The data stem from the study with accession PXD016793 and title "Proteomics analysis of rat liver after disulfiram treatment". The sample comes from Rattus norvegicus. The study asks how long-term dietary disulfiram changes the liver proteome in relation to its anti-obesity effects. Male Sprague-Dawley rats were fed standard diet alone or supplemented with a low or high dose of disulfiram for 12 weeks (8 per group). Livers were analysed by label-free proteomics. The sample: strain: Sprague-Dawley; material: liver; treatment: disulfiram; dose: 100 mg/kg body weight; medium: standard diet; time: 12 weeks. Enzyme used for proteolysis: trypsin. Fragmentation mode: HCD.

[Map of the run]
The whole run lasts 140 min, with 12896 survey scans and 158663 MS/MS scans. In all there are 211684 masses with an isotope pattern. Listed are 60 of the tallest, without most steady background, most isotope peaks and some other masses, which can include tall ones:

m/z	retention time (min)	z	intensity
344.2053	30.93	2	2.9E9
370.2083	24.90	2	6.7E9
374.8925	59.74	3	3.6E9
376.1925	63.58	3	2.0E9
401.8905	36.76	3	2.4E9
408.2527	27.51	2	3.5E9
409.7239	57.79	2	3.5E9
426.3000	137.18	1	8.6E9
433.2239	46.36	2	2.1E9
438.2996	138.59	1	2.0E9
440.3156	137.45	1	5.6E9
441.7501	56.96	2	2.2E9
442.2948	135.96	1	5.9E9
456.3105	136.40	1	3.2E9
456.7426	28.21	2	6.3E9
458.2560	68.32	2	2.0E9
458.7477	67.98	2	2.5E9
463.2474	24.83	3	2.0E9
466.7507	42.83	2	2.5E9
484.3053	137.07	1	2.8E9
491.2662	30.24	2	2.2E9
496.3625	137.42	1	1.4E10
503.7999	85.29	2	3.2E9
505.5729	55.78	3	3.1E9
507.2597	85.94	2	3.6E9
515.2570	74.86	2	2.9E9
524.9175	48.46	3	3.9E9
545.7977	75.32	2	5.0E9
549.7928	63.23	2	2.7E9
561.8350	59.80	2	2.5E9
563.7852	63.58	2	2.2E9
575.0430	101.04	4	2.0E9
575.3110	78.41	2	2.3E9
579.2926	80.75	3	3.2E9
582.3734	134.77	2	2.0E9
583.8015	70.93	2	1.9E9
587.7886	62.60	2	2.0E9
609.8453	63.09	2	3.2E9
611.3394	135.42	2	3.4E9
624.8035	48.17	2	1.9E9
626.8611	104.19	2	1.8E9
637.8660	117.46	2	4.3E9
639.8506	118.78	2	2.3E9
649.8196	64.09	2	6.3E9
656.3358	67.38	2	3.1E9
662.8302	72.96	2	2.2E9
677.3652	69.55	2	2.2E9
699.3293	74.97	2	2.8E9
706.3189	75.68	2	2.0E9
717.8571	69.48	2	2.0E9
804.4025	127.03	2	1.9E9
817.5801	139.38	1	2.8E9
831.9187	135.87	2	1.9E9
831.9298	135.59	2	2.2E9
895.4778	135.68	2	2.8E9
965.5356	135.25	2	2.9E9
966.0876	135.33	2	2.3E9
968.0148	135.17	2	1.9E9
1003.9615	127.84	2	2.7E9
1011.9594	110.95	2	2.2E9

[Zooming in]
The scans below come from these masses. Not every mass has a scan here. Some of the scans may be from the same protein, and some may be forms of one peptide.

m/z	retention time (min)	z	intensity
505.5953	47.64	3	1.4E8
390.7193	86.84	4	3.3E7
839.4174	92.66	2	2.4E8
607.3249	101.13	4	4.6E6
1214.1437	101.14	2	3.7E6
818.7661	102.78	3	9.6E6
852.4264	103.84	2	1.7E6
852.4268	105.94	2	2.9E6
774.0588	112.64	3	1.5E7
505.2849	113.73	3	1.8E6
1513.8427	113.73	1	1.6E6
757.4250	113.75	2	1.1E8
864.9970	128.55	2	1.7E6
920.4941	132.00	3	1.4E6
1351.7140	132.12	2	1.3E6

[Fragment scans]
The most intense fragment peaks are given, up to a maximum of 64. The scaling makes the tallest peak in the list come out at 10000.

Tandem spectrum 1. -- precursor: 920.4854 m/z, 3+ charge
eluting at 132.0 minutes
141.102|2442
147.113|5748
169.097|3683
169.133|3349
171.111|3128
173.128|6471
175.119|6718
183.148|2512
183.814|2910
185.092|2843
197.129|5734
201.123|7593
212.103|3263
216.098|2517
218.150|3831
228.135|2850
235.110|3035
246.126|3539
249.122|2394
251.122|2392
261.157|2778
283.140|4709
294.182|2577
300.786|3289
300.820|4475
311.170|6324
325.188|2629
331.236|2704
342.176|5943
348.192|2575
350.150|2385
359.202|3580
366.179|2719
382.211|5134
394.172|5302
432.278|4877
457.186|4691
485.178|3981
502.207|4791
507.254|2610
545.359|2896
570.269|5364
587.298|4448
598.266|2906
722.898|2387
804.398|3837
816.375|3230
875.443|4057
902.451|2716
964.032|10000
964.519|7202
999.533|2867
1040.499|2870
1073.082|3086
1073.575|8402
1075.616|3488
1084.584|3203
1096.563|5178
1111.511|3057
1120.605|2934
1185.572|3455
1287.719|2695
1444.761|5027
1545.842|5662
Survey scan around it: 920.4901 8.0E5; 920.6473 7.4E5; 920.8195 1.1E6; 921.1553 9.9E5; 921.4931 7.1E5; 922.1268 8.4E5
Sequence: LGGNC(cam)IFAPANVTSEK(cam)EVQAALTLAK
Conf.: low
Other candidates: LGGNC(cam)IFAPANVTSEKE(cam)VQAALTLAK (very low); LGGNC(cam)IFAPANVTSE(cam)KEVQAALTLAK (very low)
The fragments leave the site open.
Fragment ions, taking the likeliest candidate:
* 147.113 = y1
* 171.111 = b2
* 201.123 = y2-NH3
* 218.150 = y2
* 228.135 = b3
* 283.140 = int. PAN
* 331.236 = y3
* 342.176 = b4
* 382.211 = int. PANV
* 432.278 = y4
* 485.178 = b5-NH3
* 502.207 = b5
* 545.359 = y5
* 598.266 = b6-NH3
* 722.898 = y13²⁺
* 816.375 = b8-NH3
* 964.032 = y18²⁺
* 999.533 = y19²⁺
* 1073.082 = y20²⁺
* 1120.605 = y21-H2O²⁺
* 1545.842 = y14

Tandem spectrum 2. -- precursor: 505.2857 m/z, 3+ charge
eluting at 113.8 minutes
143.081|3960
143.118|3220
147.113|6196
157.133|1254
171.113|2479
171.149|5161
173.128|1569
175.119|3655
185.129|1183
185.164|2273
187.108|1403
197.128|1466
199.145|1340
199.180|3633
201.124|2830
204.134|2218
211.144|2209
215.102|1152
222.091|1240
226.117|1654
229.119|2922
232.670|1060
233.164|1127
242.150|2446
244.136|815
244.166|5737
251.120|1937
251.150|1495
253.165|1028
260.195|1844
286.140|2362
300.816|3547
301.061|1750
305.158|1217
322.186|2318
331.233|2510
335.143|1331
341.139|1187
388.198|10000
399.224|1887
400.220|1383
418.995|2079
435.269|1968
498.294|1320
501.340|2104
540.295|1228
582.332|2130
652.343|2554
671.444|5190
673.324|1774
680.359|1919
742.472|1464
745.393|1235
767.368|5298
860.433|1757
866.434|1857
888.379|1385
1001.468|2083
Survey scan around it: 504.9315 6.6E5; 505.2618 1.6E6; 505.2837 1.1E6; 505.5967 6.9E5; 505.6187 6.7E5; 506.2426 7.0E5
Sequence: IDVAVNC(cam)AGIAVAIK
Conf.: very high
Fragment ions:
* 147.113 = y1
* 201.124 = a2
* 229.119 = b2
* 242.150 = int. AGI
* 260.195 = y2
* 286.140 = int. DVA
* 331.233 = y3
* 399.224 = b4
* 498.294 = b5
* 501.340 = y5
* 671.444 = y7
* 742.472 = y8

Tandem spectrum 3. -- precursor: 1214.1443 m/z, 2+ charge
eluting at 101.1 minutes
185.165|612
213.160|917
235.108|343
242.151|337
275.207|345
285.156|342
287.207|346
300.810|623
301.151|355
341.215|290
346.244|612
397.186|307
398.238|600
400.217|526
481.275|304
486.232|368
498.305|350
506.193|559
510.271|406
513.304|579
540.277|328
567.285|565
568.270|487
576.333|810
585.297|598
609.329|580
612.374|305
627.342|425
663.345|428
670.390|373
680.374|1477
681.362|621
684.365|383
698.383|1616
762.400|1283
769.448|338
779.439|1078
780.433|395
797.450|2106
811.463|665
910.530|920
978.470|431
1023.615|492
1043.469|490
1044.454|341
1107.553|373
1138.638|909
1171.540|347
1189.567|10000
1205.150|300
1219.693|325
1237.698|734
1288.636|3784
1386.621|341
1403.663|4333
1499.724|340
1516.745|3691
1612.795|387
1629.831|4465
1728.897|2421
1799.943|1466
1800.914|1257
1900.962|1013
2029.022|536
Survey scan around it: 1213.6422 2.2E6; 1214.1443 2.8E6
Sequence: LVGQGATAVLLDVPNSEGETEAKK as its M+1 isotope
Conf.: very high
Fragment ions:
* 185.165 = a2
* 213.160 = b2
* 275.207 = y2
* 285.156 = int. VGQ
* 301.151 = int. GATA
* 346.244 = y3
* 398.238 = b4
* 576.333 = y5
* 609.329 = b7-H2O
* 627.342 = b7
* 670.390 = a8
* 680.374 = b8-H2O
* 681.362 = b8-NH3
* 698.383 = b8
* 762.400 = y7
* 779.439 = b9-H2O
* 780.433 = b9-NH3
* 797.450 = b9
* 910.530 = b10
* 978.470 = y9
* 1023.615 = b11
* 1107.553 = y22²⁺
* 1138.638 = b12
* 1171.540 = y11-H2O
* 1189.567 = y11
* 1219.693 = b13-H2O
* 1237.698 = b13
* 1288.636 = y12
* 1386.621 = y13-NH3
* 1403.663 = y13
* 1499.724 = y14-NH3
* 1516.745 = y14
* 1612.795 = y15-NH3
* 1629.831 = y15
* 1728.897 = y16
* 1799.943 = y17
* 1900.962 = y18
* 2029.022 = y20

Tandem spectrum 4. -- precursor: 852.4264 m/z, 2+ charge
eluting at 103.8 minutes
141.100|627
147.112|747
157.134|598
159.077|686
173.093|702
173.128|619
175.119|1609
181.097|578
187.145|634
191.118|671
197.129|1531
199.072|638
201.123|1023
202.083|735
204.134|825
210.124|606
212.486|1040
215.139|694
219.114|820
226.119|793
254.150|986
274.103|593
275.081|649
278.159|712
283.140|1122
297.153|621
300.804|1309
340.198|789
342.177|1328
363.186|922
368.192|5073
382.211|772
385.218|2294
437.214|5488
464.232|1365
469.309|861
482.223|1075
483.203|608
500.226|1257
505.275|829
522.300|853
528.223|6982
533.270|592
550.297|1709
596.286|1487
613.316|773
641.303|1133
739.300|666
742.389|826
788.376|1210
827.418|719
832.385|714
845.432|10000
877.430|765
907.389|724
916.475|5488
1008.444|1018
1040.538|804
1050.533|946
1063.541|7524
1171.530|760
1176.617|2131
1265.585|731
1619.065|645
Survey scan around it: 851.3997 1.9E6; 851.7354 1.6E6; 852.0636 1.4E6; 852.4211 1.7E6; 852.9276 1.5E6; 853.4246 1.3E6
Sequence: (+26)-LGGNC(cam)IFAPANVTSEK
Conf.: high
Fragment ions:
* 147.112 = y1
* 173.128 = int. VT-CO
* 191.118 = int. FA-CO
* 197.129 = b2
* 201.123 = int. VT
* 219.114 = int. FA
* 254.150 = b3
* 275.081 = int. NC(cam)
* 283.140 = int. PAN
* 340.198 = a4
* 363.186 = y3
* 368.192 = b4
* 464.232 = y4
* 500.226 = a5
* 528.223 = b5
* 641.303 = b6
* 788.376 = b7
* 827.418 = y8-H2O
* 845.432 = y8
* 916.475 = y9
* 1063.541 = y10
* 1176.617 = y11

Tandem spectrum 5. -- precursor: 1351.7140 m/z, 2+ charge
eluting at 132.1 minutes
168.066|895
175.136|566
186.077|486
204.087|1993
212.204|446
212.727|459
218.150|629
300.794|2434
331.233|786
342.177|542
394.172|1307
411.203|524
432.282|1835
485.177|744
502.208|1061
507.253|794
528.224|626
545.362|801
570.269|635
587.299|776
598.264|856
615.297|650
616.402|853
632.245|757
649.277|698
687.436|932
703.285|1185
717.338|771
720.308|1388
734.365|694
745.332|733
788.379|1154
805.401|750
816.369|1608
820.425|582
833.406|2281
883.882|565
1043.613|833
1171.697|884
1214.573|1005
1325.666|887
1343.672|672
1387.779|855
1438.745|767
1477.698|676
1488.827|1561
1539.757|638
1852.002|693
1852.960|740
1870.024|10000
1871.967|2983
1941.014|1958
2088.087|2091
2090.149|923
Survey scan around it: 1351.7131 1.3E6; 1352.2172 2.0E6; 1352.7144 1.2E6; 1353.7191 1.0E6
Sequence: LGGNC(cam)IFAPANVTSEKEVQAALTLAK
Conf.: very high
Fragment ions:
* 218.150 = y2
* 331.233 = y3
* 342.177 = b4
* 432.282 = y4
* 485.177 = b5-NH3
* 502.208 = b5
* 545.362 = y5
* 587.299 = a6
* 598.264 = b6-NH3
* 615.297 = b6
* 616.402 = y6
* 687.436 = y7
* 745.332 = b7-NH3
* 805.401 = a8
* 816.369 = b8-NH3
* 833.406 = b8
* 1043.613 = y10
* 1171.697 = y11
* 1387.779 = y13
* 1488.827 = y14
* 1852.002 = y18-H2O
* 1870.024 = y18

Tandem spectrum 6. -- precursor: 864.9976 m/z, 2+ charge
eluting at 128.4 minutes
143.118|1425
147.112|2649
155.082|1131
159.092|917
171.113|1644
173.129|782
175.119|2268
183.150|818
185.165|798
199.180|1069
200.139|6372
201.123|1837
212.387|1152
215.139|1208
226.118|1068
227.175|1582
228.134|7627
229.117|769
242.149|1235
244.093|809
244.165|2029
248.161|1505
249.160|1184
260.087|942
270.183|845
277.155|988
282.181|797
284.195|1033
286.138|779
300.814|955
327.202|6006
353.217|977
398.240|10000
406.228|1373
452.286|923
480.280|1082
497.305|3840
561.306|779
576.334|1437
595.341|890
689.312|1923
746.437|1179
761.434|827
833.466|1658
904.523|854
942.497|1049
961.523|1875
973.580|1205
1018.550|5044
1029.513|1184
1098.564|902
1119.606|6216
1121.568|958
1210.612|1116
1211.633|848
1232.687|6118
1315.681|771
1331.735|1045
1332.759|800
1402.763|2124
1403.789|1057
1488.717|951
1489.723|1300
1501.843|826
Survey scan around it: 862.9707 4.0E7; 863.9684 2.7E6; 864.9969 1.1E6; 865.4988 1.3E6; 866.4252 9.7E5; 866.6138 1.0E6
Sequence: (cam)-GLVAVITGGASGLGLSTAK
Conf.: moderate
Fragment ions:
* 143.118 = int. VA-CO
* 147.112 = y1
* 171.113 = int. VA
* 200.139 = a2
* 201.123 = y2-NH3
* 215.139 = int. IT
* 228.134 = b2
* 270.183 = int. VAV
* 284.195 = int. LVA
* 327.202 = b3
* 398.240 = b4
* 406.228 = y4
* 497.305 = b5
* 576.334 = y6
* 746.437 = y8
* 833.466 = y9
* 904.523 = y10
* 961.523 = y11
* 1018.550 = y12
* 1119.606 = y13
* 1232.687 = y14
* 1331.735 = y15
* 1402.763 = y16
* 1501.843 = y17

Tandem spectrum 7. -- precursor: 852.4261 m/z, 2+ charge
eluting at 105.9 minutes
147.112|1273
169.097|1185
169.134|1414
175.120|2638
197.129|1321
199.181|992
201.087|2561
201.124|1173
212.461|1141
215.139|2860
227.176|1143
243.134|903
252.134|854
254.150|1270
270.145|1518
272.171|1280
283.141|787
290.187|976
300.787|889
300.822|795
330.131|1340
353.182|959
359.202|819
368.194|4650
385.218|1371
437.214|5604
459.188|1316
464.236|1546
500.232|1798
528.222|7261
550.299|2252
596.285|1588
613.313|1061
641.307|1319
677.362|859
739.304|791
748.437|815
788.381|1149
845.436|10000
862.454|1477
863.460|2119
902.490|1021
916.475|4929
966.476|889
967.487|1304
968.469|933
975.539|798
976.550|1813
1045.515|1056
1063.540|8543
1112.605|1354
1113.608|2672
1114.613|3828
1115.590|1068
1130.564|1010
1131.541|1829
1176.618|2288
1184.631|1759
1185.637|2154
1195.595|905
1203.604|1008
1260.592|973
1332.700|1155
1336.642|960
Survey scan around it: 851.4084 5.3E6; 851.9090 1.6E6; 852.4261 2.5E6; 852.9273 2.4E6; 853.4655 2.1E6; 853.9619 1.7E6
Same precursor as scan 4, but 2 min later. Recurring here: scan 4's b6, b7, y1, y4, y8, y9, y10 and y11.
Sequence: (+26)-LGGNC(cam)IFAPANVTSEK
Conf.: high
Fragment ions:
* 147.112 = y1
* 169.097 = int. AP
* 169.134 = a2
* 197.129 = b2
* 201.124 = int. VT
* 254.150 = b3
* 283.141 = int. PAN
* 368.194 = b4
* 464.236 = y4
* 528.222 = b5
* 613.313 = a6
* 641.307 = b6
* 788.381 = b7
* 845.436 = y8
* 916.475 = y9
* 1045.515 = y10-H2O
* 1063.540 = y10
* 1176.618 = y11
* 1336.642 = y12

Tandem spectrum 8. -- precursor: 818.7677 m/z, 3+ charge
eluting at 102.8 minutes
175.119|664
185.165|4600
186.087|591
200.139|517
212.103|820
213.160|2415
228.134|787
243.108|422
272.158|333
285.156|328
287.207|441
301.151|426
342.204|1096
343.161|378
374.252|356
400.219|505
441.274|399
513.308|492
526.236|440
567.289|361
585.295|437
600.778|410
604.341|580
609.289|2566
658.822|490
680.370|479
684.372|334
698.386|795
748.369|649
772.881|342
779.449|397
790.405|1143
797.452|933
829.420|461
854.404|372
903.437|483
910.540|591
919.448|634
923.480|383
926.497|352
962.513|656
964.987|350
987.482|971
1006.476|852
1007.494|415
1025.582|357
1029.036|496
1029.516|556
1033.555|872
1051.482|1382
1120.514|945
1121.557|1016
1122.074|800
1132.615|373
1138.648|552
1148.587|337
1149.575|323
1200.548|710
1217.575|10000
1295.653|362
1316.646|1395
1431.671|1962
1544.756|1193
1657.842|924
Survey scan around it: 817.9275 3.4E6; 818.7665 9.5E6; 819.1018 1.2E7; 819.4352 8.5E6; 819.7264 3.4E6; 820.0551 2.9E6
Sequence: LVGQGATAVLLDVPNSEGET(fo)EAKK
Conf.: high
Fragment ions:
* 185.165 = a2
* 186.087 = int. GQ
* 200.139 = int. AK
* 212.103 = int. PN
* 213.160 = b2
* 243.108 = int. GQG
* 285.156 = int. VGQ
* 301.151 = int. GATA
* 342.204 = int. LLD
* 441.274 = int. VLLD
* 600.778 = y11-NH3²⁺
* 604.341 = y5
* 609.289 = y11²⁺
* 658.822 = y12²⁺
* 680.370 = b8-H2O
* 698.386 = b8
* 772.881 = y14²⁺
* 779.449 = b9-H2O
* 790.405 = y7
* 797.452 = b9
* 829.420 = y15²⁺
* 910.540 = b10
* 919.448 = y8
* 964.987 = y18²⁺
* 1006.476 = y9
* 1029.036 = y20²⁺
* 1120.514 = y10
* 1121.557 = y22²⁺
* 1138.648 = b12
* 1200.548 = y11-NH3
* 1217.575 = y11
* 1316.646 = y12
* 1431.671 = y13
* 1544.756 = y14
* 1657.842 = y15

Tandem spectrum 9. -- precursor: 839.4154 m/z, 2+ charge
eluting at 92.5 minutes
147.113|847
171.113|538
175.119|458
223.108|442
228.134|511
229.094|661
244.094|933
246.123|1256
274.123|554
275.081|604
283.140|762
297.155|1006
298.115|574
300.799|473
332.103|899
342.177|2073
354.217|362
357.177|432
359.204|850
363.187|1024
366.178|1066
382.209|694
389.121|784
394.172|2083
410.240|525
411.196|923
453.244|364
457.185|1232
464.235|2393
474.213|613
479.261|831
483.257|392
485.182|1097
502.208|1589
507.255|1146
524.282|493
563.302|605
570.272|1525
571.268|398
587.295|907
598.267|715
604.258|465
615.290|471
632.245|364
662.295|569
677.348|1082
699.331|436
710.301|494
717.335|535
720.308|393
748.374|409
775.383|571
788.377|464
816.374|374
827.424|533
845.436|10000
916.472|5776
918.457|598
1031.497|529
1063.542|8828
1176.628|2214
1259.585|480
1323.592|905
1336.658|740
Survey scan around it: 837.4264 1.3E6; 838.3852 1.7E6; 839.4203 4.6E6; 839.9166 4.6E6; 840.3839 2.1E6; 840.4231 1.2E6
Against scan 7, this peptide measures about 26.02 Da lighter. Recurring here: scan 7's y1, y4, y8, y9, y10, y11 and y12. Shifted by that mass: that scan's b2 to 171.113, b3 to 228.134, b4 to 342.177, b5 to 502.208, b6 to 615.290.
Sequence: LGGNC(cam)IFAPANVTSEK
Conf.: very high
Fragment ions:
* 147.113 = y1
* 171.113 = b2
* 228.134 = b3
* 229.094 = int. GGN
* 274.123 = int. C(cam)I
* 275.081 = int. NC(cam)
* 283.140 = int. PAN
* 332.103 = int. GNC(cam)
* 342.177 = b4
* 363.187 = y3
* 382.209 = int. PANV
* 389.121 = int. GGNC(cam)
* 464.235 = y4
* 474.213 = a5
* 483.257 = int. PANVT
* 485.182 = b5-NH3
* 502.208 = b5
* 563.302 = y5
* 587.295 = a6
* 598.267 = b6-NH3
* 615.290 = b6
* 677.348 = y6
* 717.335 = y13-NH3²⁺
* 816.374 = b8-NH3
* 827.424 = y8-H2O
* 845.436 = y8
* 916.472 = y9
* 1063.542 = y10
* 1176.628 = y11
* 1336.658 = y12

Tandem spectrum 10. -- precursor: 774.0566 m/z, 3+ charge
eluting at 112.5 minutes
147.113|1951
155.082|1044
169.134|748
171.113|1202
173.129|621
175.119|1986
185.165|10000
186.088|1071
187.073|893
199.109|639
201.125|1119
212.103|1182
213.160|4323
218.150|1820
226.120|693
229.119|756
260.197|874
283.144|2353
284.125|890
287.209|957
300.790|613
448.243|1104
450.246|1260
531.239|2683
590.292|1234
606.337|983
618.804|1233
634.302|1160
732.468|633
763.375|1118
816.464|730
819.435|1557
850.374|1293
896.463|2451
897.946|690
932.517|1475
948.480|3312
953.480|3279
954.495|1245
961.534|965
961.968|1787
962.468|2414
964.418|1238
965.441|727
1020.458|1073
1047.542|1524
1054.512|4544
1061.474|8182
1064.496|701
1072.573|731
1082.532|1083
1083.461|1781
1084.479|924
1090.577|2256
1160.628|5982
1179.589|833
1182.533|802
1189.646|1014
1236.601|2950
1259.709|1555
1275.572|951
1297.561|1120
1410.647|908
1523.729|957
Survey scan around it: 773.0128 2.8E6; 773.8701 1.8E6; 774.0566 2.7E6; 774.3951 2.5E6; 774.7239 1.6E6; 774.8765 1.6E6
Against scan 8, this peptide measures about 134.13 Da lighter. Recurring here: scan 8's b2. Shifted by that mass, divided by the ion's charge: scan 8's y13 to 1297.561 (y12 here), y14 to 1410.647 (y13 here), y15 to 1523.729 (y14 here), y20²⁺ to 961.968 (y19²⁺ here), y22²⁺ to 1054.512 (y21²⁺ here).
Sequence: LVGQGATAVLLDVPNSEGETEAK + a sodium ion in place of a proton (+21.982 Da) (site open)
Conf.: high
Fragment ions:
* 147.113 = y1
* 171.113 = int. AV
* 185.165 = a2
* 186.088 = int. GQ
* 187.073 = int. EG
* 201.125 = y2-NH3
* 212.103 = int. PN
* 213.160 = b2
* 218.150 = y2
* 448.243 = y4
* 531.239 = y10²⁺
* 634.302 = y6
* 850.374 = y8
* 897.946 = y17²⁺
* 961.968 = y19²⁺
* 962.468 = y19²⁺ M+1
* 964.418 = y9
* 1054.512 = y21²⁺
* 1061.474 = y10
* 1160.628 = b12
* 1259.709 = b13
* 1297.561 = y12
* 1410.647 = y13
* 1523.729 = y14

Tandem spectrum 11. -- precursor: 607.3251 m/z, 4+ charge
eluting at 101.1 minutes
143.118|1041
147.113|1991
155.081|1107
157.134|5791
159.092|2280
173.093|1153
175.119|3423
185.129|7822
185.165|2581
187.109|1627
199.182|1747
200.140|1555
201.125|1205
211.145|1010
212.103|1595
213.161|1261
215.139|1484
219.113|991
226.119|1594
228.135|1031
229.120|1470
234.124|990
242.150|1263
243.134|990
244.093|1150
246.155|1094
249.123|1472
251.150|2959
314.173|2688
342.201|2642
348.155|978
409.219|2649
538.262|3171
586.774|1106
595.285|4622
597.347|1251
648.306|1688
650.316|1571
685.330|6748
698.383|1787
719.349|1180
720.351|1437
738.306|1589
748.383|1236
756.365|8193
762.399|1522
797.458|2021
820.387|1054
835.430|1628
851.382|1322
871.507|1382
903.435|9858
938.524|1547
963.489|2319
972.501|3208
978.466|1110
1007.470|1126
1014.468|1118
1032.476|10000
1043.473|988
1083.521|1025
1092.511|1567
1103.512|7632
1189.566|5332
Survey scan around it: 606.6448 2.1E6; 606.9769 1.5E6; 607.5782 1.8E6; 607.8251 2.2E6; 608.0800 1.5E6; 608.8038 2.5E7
Compared with scan 8, the neutral mass is about 28.01 Da lighter. The peaks in common include that scan's b2, b8 and b9. Shifted by that mass, divided by the ion's charge: scan 8's y7 to 762.399, y9 to 978.466, y10 to 1092.511, y11 to 1189.566, y11²⁺ to 595.285.
Sequence: LVGQGATAVLLDVPNSEGETEAKK
Conf.: high
Fragment ions:
* 147.113 = y1
* 185.165 = a2
* 213.161 = b2
* 586.774 = y11-NH3²⁺
* 595.285 = y11²⁺
* 698.383 = b8
* 762.399 = y7
* 797.458 = b9
* 978.466 = y9
* 1092.511 = y10
* 1189.566 = y11

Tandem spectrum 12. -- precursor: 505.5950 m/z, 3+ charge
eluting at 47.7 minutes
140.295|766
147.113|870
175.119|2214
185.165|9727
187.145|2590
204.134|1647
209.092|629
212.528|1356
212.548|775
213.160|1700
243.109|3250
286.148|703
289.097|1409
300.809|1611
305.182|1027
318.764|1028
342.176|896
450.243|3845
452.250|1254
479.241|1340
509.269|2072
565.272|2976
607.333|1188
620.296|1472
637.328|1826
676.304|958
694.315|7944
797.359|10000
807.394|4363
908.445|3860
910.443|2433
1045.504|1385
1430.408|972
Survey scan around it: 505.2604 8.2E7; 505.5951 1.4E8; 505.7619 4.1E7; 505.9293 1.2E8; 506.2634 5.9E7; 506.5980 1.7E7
Sequence: KNQVHTLEDFQR
Conf.: very high
Fragment ions:
* 175.119 = y1
* 286.148 = y2-NH3
* 342.176 = int. NQV
* 450.243 = y3
* 565.272 = y4
* 607.333 = b5
* 676.304 = y5-H2O
* 694.315 = y5
* 807.394 = y6
* 908.445 = y7
* 1045.504 = y8
Likely also present: VIC(cam)QGFTGK [z=2] - y1 147.113, y2 204.134, b2 213.160, y3 305.182, y4 452.250, y5 509.269, y6 637.328, y7 797.359, y8 910.443

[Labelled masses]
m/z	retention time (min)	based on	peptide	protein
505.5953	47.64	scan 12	KNQVHTLEDFQR	Hsd17b10
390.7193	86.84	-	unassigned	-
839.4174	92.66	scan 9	LGGNC(cam)IFAPANVTSEK	Hsd17b10
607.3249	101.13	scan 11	LVGQGATAVLLDVPNSEGETEAKK	Hsd17b10
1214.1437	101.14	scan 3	LVGQGATAVLLDVPNSEGETEAKK as its M+1 isotope	Hsd17b10
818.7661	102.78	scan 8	LVGQGATAVLLDVPNSEGET(fo)EAKK	Hsd17b10
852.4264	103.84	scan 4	(+26)-LGGNC(cam)IFAPANVTSEK	Hsd17b10
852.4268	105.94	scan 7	(+26)-LGGNC(cam)IFAPANVTSEK	Hsd17b10
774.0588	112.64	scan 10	LVGQGATAVLLDVPNSEGETEAK plus a sodium ion in place of a proton (+21.982 Da), site not determined	Hsd17b10
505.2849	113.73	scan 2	IDVAVNC(cam)AGIAVAIK	Hsd17b10
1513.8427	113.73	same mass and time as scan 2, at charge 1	IDVAVNC(cam)AGIAVAIK	Hsd17b10
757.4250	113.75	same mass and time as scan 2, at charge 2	IDVAVNC(cam)AGIAVAIK	Hsd17b10
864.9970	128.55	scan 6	(cam)-GLVAVITGGASGLGLSTAK (uncertain)	Hsd17b10, if the peptide is right
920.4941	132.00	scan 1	LGGNC(cam)IFAPANVTSEK(cam)EVQAALTLAK (uncertain)	Hsd17b10, if the peptide is right
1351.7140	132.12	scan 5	LGGNC(cam)IFAPANVTSEKEVQAALTLAK	Hsd17b10

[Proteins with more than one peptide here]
- Scans 2, 3, 4, 5, 7, 8, 9, 10, 11 and 12: 6 peptides of 3-hydroxyacyl-CoA dehydrogenase type-2 (Hsd17b10, O70351). These scans cover residues 30-79, 85-99 and 105-116 of its 261 residues. Scans 1 and 6 may belong here too.